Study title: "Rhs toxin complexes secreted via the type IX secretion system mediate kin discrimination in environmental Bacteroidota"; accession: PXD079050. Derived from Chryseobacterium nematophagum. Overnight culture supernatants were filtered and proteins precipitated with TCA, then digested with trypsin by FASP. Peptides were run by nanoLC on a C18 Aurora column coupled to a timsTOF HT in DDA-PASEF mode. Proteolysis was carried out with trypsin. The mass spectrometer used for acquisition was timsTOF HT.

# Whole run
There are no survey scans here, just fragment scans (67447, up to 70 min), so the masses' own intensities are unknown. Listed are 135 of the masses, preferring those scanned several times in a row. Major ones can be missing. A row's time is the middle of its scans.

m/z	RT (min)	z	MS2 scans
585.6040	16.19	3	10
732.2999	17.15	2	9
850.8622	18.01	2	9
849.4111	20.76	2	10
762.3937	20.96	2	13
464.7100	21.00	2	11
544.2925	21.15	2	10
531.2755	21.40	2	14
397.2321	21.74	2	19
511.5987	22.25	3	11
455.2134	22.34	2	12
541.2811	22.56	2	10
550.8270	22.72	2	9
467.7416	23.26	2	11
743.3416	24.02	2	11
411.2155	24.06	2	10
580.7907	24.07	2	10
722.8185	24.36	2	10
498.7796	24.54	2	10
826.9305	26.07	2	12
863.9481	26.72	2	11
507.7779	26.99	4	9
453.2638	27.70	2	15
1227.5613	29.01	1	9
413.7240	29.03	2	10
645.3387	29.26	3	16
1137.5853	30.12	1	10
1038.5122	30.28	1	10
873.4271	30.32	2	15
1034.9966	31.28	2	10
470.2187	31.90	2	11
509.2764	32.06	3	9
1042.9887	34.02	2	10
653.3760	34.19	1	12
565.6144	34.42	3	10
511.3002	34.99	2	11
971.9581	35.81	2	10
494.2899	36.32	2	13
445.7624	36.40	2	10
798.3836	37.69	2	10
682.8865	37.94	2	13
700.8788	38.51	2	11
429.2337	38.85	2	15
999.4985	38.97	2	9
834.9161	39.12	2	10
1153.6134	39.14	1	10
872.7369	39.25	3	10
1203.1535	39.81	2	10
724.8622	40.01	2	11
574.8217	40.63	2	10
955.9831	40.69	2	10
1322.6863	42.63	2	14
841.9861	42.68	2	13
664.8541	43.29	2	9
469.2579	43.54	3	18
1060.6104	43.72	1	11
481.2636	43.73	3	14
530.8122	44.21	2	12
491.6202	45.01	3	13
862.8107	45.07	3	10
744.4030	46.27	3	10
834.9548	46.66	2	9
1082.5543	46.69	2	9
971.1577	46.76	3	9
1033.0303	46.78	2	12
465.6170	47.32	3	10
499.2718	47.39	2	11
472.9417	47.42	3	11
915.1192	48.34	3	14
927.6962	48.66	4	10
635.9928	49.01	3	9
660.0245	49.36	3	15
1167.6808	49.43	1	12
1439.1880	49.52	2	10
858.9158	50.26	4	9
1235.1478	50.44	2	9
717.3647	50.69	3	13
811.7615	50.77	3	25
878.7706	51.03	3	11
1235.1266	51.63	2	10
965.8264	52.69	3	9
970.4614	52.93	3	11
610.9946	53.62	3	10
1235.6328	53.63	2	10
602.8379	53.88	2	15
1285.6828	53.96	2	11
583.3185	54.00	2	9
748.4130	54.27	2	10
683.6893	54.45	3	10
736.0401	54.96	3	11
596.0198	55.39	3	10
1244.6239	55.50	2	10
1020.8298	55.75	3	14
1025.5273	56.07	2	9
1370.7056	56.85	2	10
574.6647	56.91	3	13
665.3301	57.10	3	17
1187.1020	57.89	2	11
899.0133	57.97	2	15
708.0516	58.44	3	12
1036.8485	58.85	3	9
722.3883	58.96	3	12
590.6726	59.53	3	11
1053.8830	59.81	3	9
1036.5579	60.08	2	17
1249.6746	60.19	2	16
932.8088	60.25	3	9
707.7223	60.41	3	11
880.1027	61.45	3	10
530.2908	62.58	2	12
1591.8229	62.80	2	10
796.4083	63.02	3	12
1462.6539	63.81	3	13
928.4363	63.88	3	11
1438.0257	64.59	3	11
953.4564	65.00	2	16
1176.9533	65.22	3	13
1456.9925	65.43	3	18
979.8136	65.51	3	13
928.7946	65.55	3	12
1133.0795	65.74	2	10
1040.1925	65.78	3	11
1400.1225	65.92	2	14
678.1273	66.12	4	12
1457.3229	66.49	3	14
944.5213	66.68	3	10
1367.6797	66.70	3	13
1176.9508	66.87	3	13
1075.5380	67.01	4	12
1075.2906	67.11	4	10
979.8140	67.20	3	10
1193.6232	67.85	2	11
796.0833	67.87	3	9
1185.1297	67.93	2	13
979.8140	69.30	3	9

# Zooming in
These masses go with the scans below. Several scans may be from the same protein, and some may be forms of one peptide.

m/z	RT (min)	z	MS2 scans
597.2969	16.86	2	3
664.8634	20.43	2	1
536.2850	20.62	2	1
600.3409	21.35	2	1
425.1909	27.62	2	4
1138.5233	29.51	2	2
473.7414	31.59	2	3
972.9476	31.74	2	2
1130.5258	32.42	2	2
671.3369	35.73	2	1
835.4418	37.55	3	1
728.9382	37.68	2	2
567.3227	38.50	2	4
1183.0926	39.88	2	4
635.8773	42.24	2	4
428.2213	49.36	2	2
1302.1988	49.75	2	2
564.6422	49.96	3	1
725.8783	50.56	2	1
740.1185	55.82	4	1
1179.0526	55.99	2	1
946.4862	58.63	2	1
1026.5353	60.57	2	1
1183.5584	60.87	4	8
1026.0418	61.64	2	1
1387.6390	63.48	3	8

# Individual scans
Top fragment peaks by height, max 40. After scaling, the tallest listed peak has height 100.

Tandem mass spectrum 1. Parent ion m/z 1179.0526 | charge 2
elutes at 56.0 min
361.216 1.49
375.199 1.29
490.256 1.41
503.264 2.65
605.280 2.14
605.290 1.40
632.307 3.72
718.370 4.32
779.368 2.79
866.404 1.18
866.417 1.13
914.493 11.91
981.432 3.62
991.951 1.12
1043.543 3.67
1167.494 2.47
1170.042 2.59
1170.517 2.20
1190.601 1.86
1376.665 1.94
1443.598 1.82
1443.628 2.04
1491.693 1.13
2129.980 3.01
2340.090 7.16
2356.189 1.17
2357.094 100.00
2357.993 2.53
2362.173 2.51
Peak identities: y(3)+ +SVR at 361.216, y(4)+ +E at 490.256, y(5)+ +D at 605.290, y(6)+ +L at 718.370, y(8)+ +PV at 914.493, y(9)+ +E at 1043.543, y(10)+ +F at 1190.601, y(12)+ +GE at 1376.665, y(13)+ +D at 1491.693, y(17)++ at 991.951, y(18)+ +F at 2129.980, b(3)+ +INF at 375.199, b(4)+ +Q at 503.264, b(5)+ +E at 632.307, b(6)+ +F at 779.368, b(7)+ +S at 866.404, b(8)+ +D at 981.432, b(10)+ +GE at 1167.494, b(12)+ +FE at 1443.598, precursor-H2O++ at 1170.042, precursor-NH3++ at 1170.517, precursor+ at 2357.094
ID: INFQEFSDGEFEPVLDESVR (0.99)
Source protein: ribose-phosphate diphosphokinase (D1631_02560, A0A3M7TBM9)

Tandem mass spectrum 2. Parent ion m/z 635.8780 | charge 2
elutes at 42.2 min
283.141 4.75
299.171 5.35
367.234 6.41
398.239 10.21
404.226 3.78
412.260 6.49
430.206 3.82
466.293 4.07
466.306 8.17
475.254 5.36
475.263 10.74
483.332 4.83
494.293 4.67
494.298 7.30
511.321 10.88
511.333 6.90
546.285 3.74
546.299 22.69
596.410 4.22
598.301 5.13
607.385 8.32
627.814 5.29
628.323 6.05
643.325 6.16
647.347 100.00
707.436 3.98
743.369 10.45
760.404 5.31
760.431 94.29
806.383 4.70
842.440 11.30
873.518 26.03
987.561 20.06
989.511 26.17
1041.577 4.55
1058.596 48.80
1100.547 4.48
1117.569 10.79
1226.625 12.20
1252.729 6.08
Peak identities: y(4)+ at 404.226, y(5)+ +A at 475.263, y(6)+ +A at 546.299, y(7)+ +T at 647.347, y(8)+ +L at 760.431, y(9)+ +L at 873.518, y(10)+ +N at 987.561, y(11)+ +A at 1058.596, b(4)+ at 398.239, b(5)+ +L at 511.321, y(11)-NH3+ at 1041.577, b(5)-NH3+ at 494.298, b(6)-NH3+ at 607.385, a(5)+ at 483.332, ANL internal at 299.171
ID: LVANLLTAAGATR (0.99)
Source protein: ribose-phosphate diphosphokinase (D1631_02560, A0A3M7TBM9)

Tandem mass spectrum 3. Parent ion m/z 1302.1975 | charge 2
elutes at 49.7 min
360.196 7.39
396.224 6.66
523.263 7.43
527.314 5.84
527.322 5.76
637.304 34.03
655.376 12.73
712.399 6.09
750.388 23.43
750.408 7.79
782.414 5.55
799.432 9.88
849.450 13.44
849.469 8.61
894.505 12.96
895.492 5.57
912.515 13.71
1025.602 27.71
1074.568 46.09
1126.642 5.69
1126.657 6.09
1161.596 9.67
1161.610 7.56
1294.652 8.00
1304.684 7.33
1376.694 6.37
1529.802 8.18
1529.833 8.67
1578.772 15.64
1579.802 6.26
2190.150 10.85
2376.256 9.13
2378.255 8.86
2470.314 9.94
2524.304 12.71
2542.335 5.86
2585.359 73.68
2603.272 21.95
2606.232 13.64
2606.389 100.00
Peak identities: y(3)+ +NAR at 360.196, y(4)+ +Y at 523.263, y(5)+ +N at 637.304, y(6)+ +I at 750.388, y(7)+ +V at 849.450, y(10)+ +PGA at 1074.568, y(11)+ +S at 1161.596, y(13)+ +NT at 1376.694, y(15)+ +TT at 1578.772, y(21)+ at 2190.150, y(23)+ +SV at 2376.256, b(5)+ at 527.322, b(6)+ +Q at 655.376, b(7)+ +G at 712.399, b(8)+ +S at 799.432, b(9)+ +L at 912.515, b(10)+ +I at 1025.602, b(11)+ +T at 1126.642, b(15)+ at 1529.802, b(4)-H2O+ at 396.224, b(8)-NH3+ at 782.414, b(9)-H2O+ at 894.505, b(9)-NH3+ at 895.492
ID: NLSVIQGSLITTNTSPGAVINYNAR (0.99)
Source protein: Fibrobacter succinogenes major paralogous domain-containing protein (D1632_06105, A0A3M7LB51)

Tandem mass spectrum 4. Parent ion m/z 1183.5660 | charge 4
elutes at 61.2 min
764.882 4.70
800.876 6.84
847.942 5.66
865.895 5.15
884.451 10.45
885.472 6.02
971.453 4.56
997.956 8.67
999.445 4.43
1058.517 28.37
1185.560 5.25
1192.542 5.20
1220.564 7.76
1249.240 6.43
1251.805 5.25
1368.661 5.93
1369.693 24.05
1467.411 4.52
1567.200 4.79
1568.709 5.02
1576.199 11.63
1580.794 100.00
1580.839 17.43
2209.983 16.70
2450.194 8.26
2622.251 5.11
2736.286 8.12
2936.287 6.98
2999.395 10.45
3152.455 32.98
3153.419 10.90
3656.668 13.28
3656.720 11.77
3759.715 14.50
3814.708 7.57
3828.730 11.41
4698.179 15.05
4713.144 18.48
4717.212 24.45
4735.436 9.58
Peak identities: none
ID: no reliable match

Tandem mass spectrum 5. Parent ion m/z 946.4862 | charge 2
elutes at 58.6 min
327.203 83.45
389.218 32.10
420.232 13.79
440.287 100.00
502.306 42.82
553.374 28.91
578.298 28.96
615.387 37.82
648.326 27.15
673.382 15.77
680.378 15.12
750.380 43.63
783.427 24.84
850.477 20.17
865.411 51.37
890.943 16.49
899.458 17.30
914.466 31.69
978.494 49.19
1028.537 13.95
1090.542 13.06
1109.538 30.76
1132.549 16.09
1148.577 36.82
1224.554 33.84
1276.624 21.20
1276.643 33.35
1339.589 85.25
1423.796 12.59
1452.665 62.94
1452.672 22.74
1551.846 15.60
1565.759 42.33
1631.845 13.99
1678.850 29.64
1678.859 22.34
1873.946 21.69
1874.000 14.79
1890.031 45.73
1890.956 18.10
Peak identities: y(3)+ +LC[Carbamidomethyl]K at 420.232, y(5)+ +GT at 578.298, y(7)+ +TA at 750.380, y(8)+ +D at 865.411, y(9)+ +I at 978.494, y(10)+ +M at 1109.538, y(11)+ +D at 1224.554, y(12)+ +D at 1339.589, y(13)+ +I at 1452.672, y(14)+ +L at 1565.759, y(15)+ +I at 1678.850, b(3)+ +NVI at 327.203, b(4)+ +L at 440.287, b(5)+ +I at 553.374, b(7)+ +DD at 783.427, b(8)+ +M at 914.466
ID: NVILIDDMIDTAGTLC[Carbamidomethyl]K (0.99)
Source protein: ribose-phosphate diphosphokinase (D1631_02560, A0A3M7TBM9)
Looks chimeric with: FIQLIQGSTGNEITIEK (2+), giving b(3)+ at 389.218, b(4)+ at 502.306, b(5)+ at 615.387, y(11)+ at 1148.577, y(12)+ at 1276.643

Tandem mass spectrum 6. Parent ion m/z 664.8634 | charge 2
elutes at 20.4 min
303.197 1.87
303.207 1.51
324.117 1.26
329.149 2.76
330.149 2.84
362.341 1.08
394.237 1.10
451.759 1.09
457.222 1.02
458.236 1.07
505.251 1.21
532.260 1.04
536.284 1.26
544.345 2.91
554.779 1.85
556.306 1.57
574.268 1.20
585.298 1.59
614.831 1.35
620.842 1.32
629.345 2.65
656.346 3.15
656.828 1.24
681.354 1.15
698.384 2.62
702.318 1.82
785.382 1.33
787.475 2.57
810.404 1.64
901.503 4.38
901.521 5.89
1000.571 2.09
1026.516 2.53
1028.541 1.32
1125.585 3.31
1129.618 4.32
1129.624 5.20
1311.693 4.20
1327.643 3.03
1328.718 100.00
Peak identities: y(3)+ +VGK at 303.207, y(5)+ +QL at 544.345, y(7)+ +KD at 787.475, y(7)++ at 394.237, y(8)+ +N at 901.503, y(9)+ +V at 1000.571, y(10)+ +E at 1129.624, y(11)++ +Q at 629.345, b(3)+ +AQE at 329.149, b(7)+ at 785.382, b(8)++ +Q at 457.222, b(9)+ +L at 1026.516, b(10)+ +V at 1125.585, y(10)-H2O++ at 556.306, y(11)-NH3++ at 620.842, b(9)-NH3++ at 505.251, b(10)-NH3++ at 554.779, precursor-NH3++ at 656.346, precursor+ at 1328.718
ID: AQEVNKDQLVGK (0.99)
Source protein: Lipocalin-like domain-containing protein (D1632_15895, A0A3M7L8D5)

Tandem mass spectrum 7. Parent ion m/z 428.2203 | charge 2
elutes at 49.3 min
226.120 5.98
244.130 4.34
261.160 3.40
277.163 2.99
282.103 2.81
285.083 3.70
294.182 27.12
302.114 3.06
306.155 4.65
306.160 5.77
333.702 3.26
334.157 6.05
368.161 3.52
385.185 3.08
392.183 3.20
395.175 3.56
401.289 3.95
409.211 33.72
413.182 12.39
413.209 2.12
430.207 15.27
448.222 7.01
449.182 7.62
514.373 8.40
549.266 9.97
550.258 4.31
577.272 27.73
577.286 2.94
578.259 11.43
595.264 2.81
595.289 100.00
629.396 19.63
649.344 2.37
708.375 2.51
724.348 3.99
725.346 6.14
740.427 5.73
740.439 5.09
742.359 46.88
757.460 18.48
Peak identities: none
ID: no confident match

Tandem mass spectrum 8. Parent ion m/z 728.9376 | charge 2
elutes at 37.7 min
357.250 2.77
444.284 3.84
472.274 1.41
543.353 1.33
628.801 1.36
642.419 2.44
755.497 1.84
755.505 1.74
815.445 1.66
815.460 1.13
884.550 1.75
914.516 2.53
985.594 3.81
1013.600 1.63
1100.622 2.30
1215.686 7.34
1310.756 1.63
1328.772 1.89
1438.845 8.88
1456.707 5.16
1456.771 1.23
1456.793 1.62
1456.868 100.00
Peak identities: y(3)+ +PLK at 357.250, y(4)+ +S at 444.284, y(5)+ +V at 543.353, y(6)+ +V at 642.419, y(7)+ +L at 755.505, y(8)+ +E at 884.550, y(9)+ +T at 985.594, y(11)+ +TE at 1215.686, y(12)+ +L at 1328.772, b(4)+ at 472.274, b(7)+ +TEL at 815.445, b(8)+ +V at 914.516, b(9)+ +V at 1013.600, b(10)+ +S at 1100.622, b(12)+ +PL at 1310.756, precursor+ at 1456.868
ID: KLTETELVVSPLK (0.99)
Source protein: Lipocalin-like domain-containing protein (D1632_15895, A0A3M7L8D5)

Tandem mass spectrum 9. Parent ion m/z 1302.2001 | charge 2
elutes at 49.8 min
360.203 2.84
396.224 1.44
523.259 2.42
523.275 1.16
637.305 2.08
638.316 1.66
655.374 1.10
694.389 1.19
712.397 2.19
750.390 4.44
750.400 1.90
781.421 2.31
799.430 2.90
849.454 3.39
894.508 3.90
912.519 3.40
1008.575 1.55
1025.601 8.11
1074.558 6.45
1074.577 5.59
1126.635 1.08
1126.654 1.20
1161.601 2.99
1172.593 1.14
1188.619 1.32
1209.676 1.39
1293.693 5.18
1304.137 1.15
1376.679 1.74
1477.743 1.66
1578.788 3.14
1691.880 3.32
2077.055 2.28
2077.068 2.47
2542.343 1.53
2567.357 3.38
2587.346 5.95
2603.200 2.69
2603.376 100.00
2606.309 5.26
Same precursor as scan 3 and at about the same time. Recurring here: scan 3's y(4)+, y(5)+, y(6)+, y(7)+, y(10)+, y(11)+, y(13)+ and y(15)+.
Peak identities: y(3)+ +NAR at 360.203, y(4)+ +Y at 523.259, y(5)+ +N at 637.305, y(6)+ +I at 750.390, y(7)+ +V at 849.454, y(10)+ +PGA at 1074.577, y(11)+ +S at 1161.601, y(13)+ +NT at 1376.679, y(14)+ +T at 1477.743, y(15)+ +T at 1578.788, y(16)+ +I at 1691.880, y(20)+ at 2077.068, y(23)++ +SVI at 1188.619, b(6)+ at 655.374, b(7)+ +G at 712.397, b(8)+ +S at 799.430, b(9)+ +L at 912.519, b(10)+ +I at 1025.601, b(11)+ +T at 1126.654, b(4)-H2O+ at 396.224, b(7)-H2O+ at 694.389, b(8)-H2O+ at 781.421, b(9)-H2O+ at 894.508, b(10)-NH3+ at 1008.575, b(12)-H2O+ at 1209.676, precursor-NH3++ at 1293.693, precursor+ at 2603.376
ID: NLSVIQGSLITTNTSPGAVINYNAR (0.99)
Source protein: Fibrobacter succinogenes major paralogous domain-containing protein (D1632_06105, A0A3M7LB51)

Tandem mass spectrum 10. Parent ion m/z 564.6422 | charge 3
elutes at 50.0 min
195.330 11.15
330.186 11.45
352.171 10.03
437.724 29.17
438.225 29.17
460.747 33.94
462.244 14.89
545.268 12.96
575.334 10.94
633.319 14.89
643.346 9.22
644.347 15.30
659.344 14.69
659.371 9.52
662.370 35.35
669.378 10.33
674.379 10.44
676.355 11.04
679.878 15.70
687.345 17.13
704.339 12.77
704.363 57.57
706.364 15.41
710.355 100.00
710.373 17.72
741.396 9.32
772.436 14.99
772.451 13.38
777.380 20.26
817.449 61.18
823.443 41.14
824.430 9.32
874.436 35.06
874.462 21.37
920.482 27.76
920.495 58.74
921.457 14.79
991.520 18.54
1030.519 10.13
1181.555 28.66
Peak identities: y(6)+ at 710.355, y(7)+ +L at 823.443, y(8)+ +P at 920.495, y(8)++ at 460.747, y(9)+ +A at 991.520, b(7)+ at 772.436, y(5)-H2O+ at 545.268, PLFADV internal at 643.346
ID: IKVLSC[Carbamidomethyl]APLFADVMK (0.90)
Source protein: ribose-phosphate diphosphokinase (D1631_02560, A0A3M7TBM9)
Looks chimeric with: KAFEDLLPDSITWR (3+), giving y(3)+ at 462.244, b(6)+ at 704.363, b(7)+ at 817.449, y(7)+ at 874.436

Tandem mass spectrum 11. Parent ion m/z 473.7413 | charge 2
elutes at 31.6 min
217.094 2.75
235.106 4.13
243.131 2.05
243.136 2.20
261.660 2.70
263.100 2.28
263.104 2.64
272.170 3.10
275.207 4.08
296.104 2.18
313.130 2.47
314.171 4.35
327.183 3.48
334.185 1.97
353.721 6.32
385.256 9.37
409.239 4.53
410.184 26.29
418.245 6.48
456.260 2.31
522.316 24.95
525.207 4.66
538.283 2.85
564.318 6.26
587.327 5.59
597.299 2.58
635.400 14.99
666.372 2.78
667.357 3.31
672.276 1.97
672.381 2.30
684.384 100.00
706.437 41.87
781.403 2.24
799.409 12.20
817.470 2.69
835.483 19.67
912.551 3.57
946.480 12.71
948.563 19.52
Peak identities: none
ID: no confident match

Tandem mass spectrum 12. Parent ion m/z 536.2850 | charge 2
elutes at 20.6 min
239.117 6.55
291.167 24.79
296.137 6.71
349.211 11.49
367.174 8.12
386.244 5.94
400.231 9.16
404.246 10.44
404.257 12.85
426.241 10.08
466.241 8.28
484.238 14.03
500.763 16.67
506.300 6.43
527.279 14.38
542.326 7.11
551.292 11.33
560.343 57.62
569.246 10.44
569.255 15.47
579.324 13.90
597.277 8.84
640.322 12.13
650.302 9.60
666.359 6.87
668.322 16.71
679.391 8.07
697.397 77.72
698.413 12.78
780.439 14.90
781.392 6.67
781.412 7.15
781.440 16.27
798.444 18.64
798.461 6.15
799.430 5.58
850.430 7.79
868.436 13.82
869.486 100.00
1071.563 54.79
Peak identities: y(3)+ +SGK at 291.167, y(4)+ +L at 404.246, y(6)+ +GV at 560.343, y(7)+ +H at 697.397, y(8)+ +T at 798.444, y(9)+ +A at 869.486, y(10)++ +M at 500.763, b(6)+ at 569.246, b(7)+ +V at 668.322, b(8)+ +L at 781.412, b(9)+ +S at 868.436, y(4)-H2O+ at 386.244, y(6)-H2O+ at 542.326, y(7)-H2O+ at 679.391, y(8)-H2O+ at 780.439, y(9)-H2O++ at 426.241, b(7)-H2O+ at 650.302, b(9)-H2O+ at 850.430, a(7)+ at 640.322, precursor-H2O++ at 527.279, precursor+ at 1071.563, THG internal at 296.137, ATHG internal at 367.174
ID: AMATHGVLSGK (0.99)
Source protein: ribose-phosphate diphosphokinase (D1631_02560, A0A3M7TBM9)

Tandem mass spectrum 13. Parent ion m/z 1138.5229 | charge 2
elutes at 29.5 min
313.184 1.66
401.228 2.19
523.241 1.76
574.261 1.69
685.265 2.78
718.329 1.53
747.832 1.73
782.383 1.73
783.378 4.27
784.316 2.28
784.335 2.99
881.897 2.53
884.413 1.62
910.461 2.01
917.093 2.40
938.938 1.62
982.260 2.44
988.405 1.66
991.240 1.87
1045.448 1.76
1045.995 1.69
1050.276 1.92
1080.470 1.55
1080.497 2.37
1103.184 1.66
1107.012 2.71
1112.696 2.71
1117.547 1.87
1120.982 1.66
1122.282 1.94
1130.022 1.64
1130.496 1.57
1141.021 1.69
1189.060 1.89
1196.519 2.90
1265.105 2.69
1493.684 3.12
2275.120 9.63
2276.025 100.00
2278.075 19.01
Peak identities: y(6)+ at 685.265, y(7)+ +V at 784.335, y(11)+ at 1196.519, y(14)++ +PSN at 747.832, y(17)++ +GPN at 881.897, b(3)+ +NVV at 313.184, b(9)+ at 782.383, b(12)+ +PSN at 1080.497, precursor-NH3++ at 1130.022, precursor+ at 2276.025
ID: NVVSGGGPNPSNPDTVVM[Oxidation]C[Carbamidomethyl]GSSK (0.90)
Source protein: Fibrobacter succinogenes major paralogous domain-containing protein (D1632_06105, A0A3M7LB51)

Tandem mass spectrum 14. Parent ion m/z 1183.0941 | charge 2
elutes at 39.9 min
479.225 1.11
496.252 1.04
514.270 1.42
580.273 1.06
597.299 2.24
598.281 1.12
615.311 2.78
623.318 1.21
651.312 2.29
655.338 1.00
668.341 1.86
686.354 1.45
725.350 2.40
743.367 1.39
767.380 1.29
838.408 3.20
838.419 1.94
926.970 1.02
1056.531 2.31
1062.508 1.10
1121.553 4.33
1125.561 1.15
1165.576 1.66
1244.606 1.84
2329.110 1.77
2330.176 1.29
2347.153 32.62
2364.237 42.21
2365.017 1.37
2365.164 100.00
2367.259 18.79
Peak identities: y(23)++ at 1062.508, b(6)+ at 514.270, b(7)+ +T at 615.311, b(8)+ +A at 686.354, b(9)+ +G at 743.367, b(12)+ +LEA at 1056.531, b(6)-H2O+ at 496.252, b(7)-H2O+ at 597.299, b(7)-NH3+ at 598.281, b(8)-H2O+ at 668.341, b(9)-H2O+ at 725.350, b(13)-H2O+ at 1125.561, precursor+ at 2365.164
ID: QLGGSATAGLEASMSTLAGSVDSVR (0.40)

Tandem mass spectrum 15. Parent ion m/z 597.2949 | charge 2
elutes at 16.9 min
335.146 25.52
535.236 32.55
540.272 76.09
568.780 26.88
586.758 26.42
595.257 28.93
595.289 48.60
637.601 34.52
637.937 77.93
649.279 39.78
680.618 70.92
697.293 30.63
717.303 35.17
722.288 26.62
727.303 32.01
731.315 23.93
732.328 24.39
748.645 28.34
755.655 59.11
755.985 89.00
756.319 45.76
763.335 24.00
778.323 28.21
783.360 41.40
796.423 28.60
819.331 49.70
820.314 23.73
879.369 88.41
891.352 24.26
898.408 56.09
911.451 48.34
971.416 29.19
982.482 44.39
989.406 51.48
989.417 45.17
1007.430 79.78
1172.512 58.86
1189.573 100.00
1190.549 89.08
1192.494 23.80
Peak identities: y(6)+ at 796.423, y(7)+ +D at 911.451, y(8)+ +A at 982.482, y(9)++ +P at 540.272, y(10)++ +G at 568.780, b(8)+ at 756.319
ID: GGPADEQTYKK (0.90)
Source protein: Lipocalin-like domain-containing protein (D1632_15895, A0A3M7L8D5)

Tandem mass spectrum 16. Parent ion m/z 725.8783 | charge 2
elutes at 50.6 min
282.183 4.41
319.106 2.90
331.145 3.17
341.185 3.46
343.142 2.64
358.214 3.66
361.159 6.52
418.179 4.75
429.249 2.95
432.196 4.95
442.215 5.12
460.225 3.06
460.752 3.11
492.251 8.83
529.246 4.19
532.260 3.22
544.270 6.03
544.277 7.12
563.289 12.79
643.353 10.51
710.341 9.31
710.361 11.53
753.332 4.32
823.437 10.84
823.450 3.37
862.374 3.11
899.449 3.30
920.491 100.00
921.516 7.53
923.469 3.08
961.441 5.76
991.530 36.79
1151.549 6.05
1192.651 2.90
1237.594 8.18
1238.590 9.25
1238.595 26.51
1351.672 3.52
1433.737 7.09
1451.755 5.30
Relative to scan 10, the neutral mass is about 241.16 Da lighter. Shared peaks include scan 10's y(6)+, y(7)+, y(8)+, y(8)++ and y(9)+.
Peak identities: y(4)+ at 492.251, y(5)+ +A at 563.289, y(6)+ +F at 710.361, y(7)+ +L at 823.437, y(8)+ +P at 920.491, y(8)++ at 460.752, y(9)+ +A at 991.530, y(10)+ +C[Carbamidomethyl] at 1151.549, y(11)+ +S at 1238.590, y(12)+ +L at 1351.672, b(4)+ at 460.225, b(3)-H2O+ at 282.183, b(4)-H2O+ at 442.215, SC[Carbamidomethyl]A internal at 319.106, PLF internal at 358.214, APLF internal at 429.249, PLFAD internal at 544.277
ID: VLSC[Carbamidomethyl]APLFADVMK (0.99)
Source protein: ribose-phosphate diphosphokinase (D1631_02560, A0A3M7TBM9)

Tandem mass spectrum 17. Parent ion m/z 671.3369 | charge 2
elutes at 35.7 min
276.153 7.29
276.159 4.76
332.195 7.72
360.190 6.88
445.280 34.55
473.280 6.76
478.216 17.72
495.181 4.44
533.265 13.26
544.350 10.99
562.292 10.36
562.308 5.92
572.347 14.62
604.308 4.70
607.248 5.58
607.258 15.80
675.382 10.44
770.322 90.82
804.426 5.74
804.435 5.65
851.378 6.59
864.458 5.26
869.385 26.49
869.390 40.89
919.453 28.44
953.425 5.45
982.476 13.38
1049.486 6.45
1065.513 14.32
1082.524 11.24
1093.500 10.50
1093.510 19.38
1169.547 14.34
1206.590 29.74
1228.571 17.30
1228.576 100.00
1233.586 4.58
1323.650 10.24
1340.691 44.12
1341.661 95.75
Peak identities: y(4)+ at 478.216, y(10)+ at 1228.576, b(5)+ at 604.308, b(7)+ +FL at 864.458, precursor+ at 1341.661
ID: LFVDEFLSTRD (0.90)
Source protein: Methylmalonyl Co-A mutase-associated GTPase MeaB (meaB, A0A3M7TDR7)

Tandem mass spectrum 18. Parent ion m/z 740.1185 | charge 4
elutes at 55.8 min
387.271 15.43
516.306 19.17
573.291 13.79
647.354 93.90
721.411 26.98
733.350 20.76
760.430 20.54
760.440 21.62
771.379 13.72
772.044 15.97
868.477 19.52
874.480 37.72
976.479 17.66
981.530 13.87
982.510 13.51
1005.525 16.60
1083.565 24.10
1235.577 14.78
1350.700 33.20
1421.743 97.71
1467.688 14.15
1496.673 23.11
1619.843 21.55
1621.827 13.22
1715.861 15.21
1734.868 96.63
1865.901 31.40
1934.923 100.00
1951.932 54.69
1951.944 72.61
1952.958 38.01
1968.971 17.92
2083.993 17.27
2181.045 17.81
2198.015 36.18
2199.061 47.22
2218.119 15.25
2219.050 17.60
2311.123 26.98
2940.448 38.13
Peak identities: y(3)+ +VIR at 387.271, y(4)+ +E at 516.306, y(5)+ +M at 647.354, y(6)+ +L at 760.440, y(7)+ +N at 874.480, y(8)+ +M at 1005.525, b(12)+ at 1350.700, b(13)+ +A at 1421.743, b(15)+ +PT at 1619.843, b(16)+ +D at 1734.868, b(17)+ +M at 1865.901, b(18)+ +S at 1952.958, b(19)+ +M at 2083.993, b(20)+ +N at 2198.015, b(20)+++ at 733.350, b(21)+ +L at 2311.123, b(18)-H2O+ at 1934.923
ID: ITDREGVTHDIIAPTDMSMNLMEVIR (0.90)
Source protein: Ferredoxin (D1631_15280, A0A3M7THZ8)
Looks chimeric with: TFSFDHQTGITNFTSSVSLK (3+), giving y(7)+ at 721.411, y(8)+ at 868.477, y(10)+ at 1083.565, b(11)+ at 1235.577, y(18)+ at 1968.971

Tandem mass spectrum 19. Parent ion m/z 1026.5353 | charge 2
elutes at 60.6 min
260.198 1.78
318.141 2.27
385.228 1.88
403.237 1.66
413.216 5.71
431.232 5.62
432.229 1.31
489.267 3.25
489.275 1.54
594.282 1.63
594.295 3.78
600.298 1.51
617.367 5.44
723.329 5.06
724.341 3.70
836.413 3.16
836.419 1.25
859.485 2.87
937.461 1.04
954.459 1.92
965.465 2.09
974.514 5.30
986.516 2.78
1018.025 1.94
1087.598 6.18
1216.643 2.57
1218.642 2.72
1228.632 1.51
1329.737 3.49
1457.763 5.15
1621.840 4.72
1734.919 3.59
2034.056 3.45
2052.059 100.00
Peak identities: y(8)+ at 859.485, y(9)+ +N[Deamidated] at 974.514, y(10)+ +I at 1087.598, y(12)+ +EL at 1329.737, y(13)+ +Q at 1457.763, precursor-NH3++ at 1018.025
ID: MKFSTQELIN[Deamidated]GIQSGNKR (0.85)
Source protein: Methylmalonyl Co-A mutase-associated GTPase MeaB (meaB, A0A3M7TDR7)

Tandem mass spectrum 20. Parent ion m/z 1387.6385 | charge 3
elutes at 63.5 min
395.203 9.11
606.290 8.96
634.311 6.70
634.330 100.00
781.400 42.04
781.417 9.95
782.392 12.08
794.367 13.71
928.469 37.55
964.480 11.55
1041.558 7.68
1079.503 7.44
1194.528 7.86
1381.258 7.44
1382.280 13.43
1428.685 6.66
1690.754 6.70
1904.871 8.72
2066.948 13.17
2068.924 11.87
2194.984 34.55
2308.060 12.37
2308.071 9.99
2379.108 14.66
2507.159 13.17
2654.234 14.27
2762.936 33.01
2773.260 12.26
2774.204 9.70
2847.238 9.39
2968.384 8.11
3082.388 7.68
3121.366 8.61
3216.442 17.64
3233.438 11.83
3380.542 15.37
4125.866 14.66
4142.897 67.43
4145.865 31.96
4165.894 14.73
Peak identities: none
ID: not identified

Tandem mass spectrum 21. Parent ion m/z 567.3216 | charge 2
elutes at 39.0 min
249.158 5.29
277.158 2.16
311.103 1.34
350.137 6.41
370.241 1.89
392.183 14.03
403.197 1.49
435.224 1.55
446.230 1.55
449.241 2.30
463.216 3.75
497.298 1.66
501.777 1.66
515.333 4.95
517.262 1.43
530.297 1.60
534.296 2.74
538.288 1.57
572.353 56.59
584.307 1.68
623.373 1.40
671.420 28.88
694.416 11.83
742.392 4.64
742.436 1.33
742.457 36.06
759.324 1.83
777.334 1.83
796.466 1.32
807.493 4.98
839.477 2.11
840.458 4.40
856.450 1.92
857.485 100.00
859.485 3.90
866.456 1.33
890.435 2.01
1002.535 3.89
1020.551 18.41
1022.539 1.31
Peak identities: y(6)+ at 671.420, y(7)+ +A at 742.436, y(8)+ +D at 857.485, b(2)+ +YL at 277.158, b(3)+ +D at 392.183, b(4)+ +A at 463.216, y(8)-H2O+ at 839.477, b(8)-H2O+ at 840.458, a(2)+ at 249.158, a(4)+ at 435.224
ID: YLDAGIPKEK (0.75)
Source protein: Glycosyltransferase (D1631_06900, A0A3M7TDK5), if the peptide is right

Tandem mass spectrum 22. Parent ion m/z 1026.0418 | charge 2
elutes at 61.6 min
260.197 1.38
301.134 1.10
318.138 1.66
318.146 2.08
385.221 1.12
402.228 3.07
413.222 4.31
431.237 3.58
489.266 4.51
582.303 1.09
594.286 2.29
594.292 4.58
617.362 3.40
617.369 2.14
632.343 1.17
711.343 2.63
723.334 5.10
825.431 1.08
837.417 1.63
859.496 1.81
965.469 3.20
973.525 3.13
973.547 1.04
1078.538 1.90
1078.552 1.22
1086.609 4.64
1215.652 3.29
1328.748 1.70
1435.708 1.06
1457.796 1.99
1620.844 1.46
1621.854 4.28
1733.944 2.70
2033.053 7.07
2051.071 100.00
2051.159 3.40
Against scan 19, this peptide measures about 0.99 Da lighter. Shared peaks include that scan's y(8)+. Moved by the same mass: that scan's y(9)+ to 973.525, y(10)+ to 1086.609, y(12)+ to 1328.748.
Peak identities: y(8)+ at 859.496, y(9)+ +N at 973.525, y(10)+ +I at 1086.609, y(12)+ +EL at 1328.748, b(8)+ at 965.469, b(9)+ +I at 1078.552
ID: MKFSTQELINGIQSGNKR (0.60)
Source protein: Methylmalonyl Co-A mutase-associated GTPase MeaB (meaB, A0A3M7TDR7), if the peptide is right

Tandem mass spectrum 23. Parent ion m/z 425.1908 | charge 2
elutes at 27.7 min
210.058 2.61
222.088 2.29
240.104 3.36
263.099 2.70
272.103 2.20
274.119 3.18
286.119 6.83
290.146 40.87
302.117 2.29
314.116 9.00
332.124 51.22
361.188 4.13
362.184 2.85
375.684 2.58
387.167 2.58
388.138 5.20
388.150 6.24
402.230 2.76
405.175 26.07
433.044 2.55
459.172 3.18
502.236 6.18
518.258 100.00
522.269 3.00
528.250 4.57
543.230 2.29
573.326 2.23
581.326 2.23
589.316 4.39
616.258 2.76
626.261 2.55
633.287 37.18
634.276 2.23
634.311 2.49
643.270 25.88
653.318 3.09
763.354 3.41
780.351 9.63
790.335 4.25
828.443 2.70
Peak identities: none
ID: none found

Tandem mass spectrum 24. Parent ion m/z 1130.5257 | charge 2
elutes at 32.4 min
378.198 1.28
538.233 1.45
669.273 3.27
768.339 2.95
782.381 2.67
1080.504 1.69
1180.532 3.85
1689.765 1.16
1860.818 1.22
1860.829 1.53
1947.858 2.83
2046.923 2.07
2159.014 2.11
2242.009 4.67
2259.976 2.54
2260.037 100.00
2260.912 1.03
Compared with scan 13, the neutral mass is about 15.99 Da lighter. Shared peaks include scan 13's b(9)+ and b(12)+. Shifted by that mass: scan 13's y(6)+ to 669.273, y(7)+ to 768.339, y(11)+ to 1180.532.
Peak identities: y(4)+ at 378.198, y(5)+ +C[Carbamidomethyl] at 538.233, y(6)+ +M at 669.273, y(7)+ +V at 768.339, y(11)+ at 1180.532, y(16)+ at 1689.765, y(19)+ +GGG at 1860.818, y(20)+ +S at 1947.858, y(21)+ +V at 2046.923, b(9)+ at 782.381, b(12)+ +PSN at 1080.504, precursor+ at 2260.037
ID: NVVSGGGPNPSNPDTVVMC[Carbamidomethyl]GSSK (0.90)
Source protein: Fibrobacter succinogenes major paralogous domain-containing protein (D1632_06105, A0A3M7LB51)

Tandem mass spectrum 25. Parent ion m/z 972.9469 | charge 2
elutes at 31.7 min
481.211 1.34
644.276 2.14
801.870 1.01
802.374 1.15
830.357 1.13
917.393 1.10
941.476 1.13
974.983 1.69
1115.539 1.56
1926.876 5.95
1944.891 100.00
Peak identities: y(9)+ at 941.476, y(11)+ +SS at 1115.539, b(5)+ at 481.211, b(6)+ +Y at 644.276, b(7)+ +W at 830.357, b(8)+ +S at 917.393, precursor+ at 1944.891
ID: GTQGHYWSSTTSGSVFSR (0.90)
Source protein: Fibrobacter succinogenes major paralogous domain-containing protein (D1632_06105, A0A3M7LB51)

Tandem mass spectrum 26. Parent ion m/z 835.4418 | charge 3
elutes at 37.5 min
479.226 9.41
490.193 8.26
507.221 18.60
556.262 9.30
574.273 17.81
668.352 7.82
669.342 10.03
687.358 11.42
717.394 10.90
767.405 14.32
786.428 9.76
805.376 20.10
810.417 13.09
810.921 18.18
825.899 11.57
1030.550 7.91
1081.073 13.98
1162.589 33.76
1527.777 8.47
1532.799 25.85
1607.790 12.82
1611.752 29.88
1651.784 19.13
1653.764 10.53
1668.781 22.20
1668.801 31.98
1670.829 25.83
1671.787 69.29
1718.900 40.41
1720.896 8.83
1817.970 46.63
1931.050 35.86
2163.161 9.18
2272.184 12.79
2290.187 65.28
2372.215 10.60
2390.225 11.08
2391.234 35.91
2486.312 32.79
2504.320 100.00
Peak identities: y(14)+ at 1532.799, y(15)++ +S at 810.417, y(16)+ +V at 1718.900, y(17)+ +V at 1817.970, y(18)+ +L at 1931.050, y(19)++ +E at 1030.550, y(20)++ +T at 1081.073, y(21)+ +E at 2290.187, y(22)+ +T at 2391.234, b(5)+ at 574.273, b(6)+ +L at 687.358, b(7)+ +V at 786.428, y(21)-H2O+ at 2272.184, b(5)-H2O+ at 556.262, b(6)-H2O+ at 669.342, precursor+ at 2504.320, y(15)++ iso1 at 810.921
ID: LTETELVVSPLKGGPADEQ[Deamidated]TYKK (0.80)
Source protein: Lipocalin-like domain-containing protein (D1632_15895, A0A3M7L8D5), if the peptide is right

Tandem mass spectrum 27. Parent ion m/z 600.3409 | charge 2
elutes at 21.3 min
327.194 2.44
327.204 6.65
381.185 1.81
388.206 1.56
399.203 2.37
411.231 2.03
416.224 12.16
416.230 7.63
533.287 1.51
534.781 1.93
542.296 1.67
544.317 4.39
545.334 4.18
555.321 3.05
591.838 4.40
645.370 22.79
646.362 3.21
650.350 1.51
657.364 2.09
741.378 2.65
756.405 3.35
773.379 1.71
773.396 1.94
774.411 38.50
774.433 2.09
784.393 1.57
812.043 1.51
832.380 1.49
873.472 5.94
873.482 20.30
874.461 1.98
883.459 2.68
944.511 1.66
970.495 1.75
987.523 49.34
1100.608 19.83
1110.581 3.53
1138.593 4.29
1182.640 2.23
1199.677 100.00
Peak identities: y(4)+ at 416.224, y(5)+ +K at 544.317, y(6)+ +T at 645.370, y(7)+ +E at 774.411, y(8)+ +V at 873.482, y(9)+ +N at 987.523, y(10)+ +L at 1100.608, b(3)+ +VLN at 327.204, b(5)+ +VE at 555.321, y(4)-NH3+ at 399.203, y(7)-H2O+ at 756.405, y(9)-NH3+ at 970.495, y(10)-NH3++ at 542.296, precursor+ at 1199.677
ID: VLNVETKPGSR (0.99)
Source protein: DNA topoisomerase 1 (topA, A0A3M7LCM6)

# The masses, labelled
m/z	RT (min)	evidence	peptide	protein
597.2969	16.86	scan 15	GGPADEQTYKK	Lipocalin-like domain-containing protein (A0A3M7L8D5)
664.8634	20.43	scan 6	AQEVNKDQLVGK	Lipocalin-like domain-containing protein (A0A3M7L8D5)
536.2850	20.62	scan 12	AMATHGVLSGK	ribose-phosphate diphosphokinase (A0A3M7TBM9)
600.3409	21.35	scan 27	VLNVETKPGSR	topA
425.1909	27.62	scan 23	no label	-
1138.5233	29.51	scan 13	NVVSGGGPNPSNPDTVVM[Oxidation]C[Carbamidomethyl]GSSK	Fibrobacter succinogenes major paralogous domain-containing protein (A0A3M7LB51)
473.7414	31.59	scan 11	no label	-
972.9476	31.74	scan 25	GTQGHYWSSTTSGSVFSR	Fibrobacter succinogenes major paralogous domain-containing protein (A0A3M7LB51)
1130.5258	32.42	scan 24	NVVSGGGPNPSNPDTVVMC[Carbamidomethyl]GSSK	Fibrobacter succinogenes major paralogous domain-containing protein (A0A3M7LB51)
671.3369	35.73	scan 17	LFVDEFLSTRD	meaB
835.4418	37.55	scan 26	LTETELVVSPLKGGPADEQ[Deamidated]TYKK (uncertain)	Lipocalin-like domain-containing protein (A0A3M7L8D5), if the peptide is right
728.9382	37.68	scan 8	KLTETELVVSPLK	Lipocalin-like domain-containing protein (A0A3M7L8D5)
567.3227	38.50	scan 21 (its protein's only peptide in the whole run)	YLDAGIPKEK (uncertain)	Glycosyltransferase (A0A3M7TDK5), if the peptide is right (rests on one peptide)
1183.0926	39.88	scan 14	QLGGSATAGLEASMSTLAGSVDSVR (only a guess)	-
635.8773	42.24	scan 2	LVANLLTAAGATR	ribose-phosphate diphosphokinase (A0A3M7TBM9)
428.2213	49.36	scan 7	no label	-
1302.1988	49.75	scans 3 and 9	NLSVIQGSLITTNTSPGAVINYNAR	Fibrobacter succinogenes major paralogous domain-containing protein (A0A3M7LB51)
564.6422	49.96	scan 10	IKVLSC[Carbamidomethyl]APLFADVMK	ribose-phosphate diphosphokinase (A0A3M7TBM9)
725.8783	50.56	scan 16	VLSC[Carbamidomethyl]APLFADVMK	ribose-phosphate diphosphokinase (A0A3M7TBM9)
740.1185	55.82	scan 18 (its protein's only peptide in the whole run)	ITDREGVTHDIIAPTDMSMNLMEVIR	Ferredoxin (A0A3M7THZ8) (rests on one peptide)
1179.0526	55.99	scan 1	INFQEFSDGEFEPVLDESVR	ribose-phosphate diphosphokinase (A0A3M7TBM9)
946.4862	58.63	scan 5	NVILIDDMIDTAGTLC[Carbamidomethyl]K	ribose-phosphate diphosphokinase (A0A3M7TBM9)
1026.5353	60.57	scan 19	MKFSTQELIN[Deamidated]GIQSGNKR	meaB
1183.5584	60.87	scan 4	no label	-
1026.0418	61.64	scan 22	MKFSTQELINGIQSGNKR (uncertain)	meaB, if the peptide is right
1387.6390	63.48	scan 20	no label	-

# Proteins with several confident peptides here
- Scans 1, 2, 5, 10, 12 and 16: 6 peptides of ribose-phosphate diphosphokinase (D1631_02560, A0A3M7TBM9). These scans cover residues 32-51, 112-124, 214-230, 245-255 and 284-298 of its 312 residues.
- Scans 3, 9, 13, 24 and 25: 3 peptides of Fibrobacter succinogenes major paralogous domain-containing protein (D1632_06105, A0A3M7LB51). These scans cover residues 356-378 and 518-560 of its 572 residues.
- Scans 6, 8 and 15: 3 peptides of Lipocalin-like domain-containing protein (D1632_15895, A0A3M7L8D5). These scans cover residues 40-51 and 117-140 of its 142 residues. Scan 26 may belong here too.
- Scans 17 and 19: 2 peptides of Methylmalonyl Co-A mutase-associated GTPase MeaB (meaB, A0A3M7TDR7). These scans cover residues 1-18 and 317-327 of its 327 residues. Scan 22 may belong here too.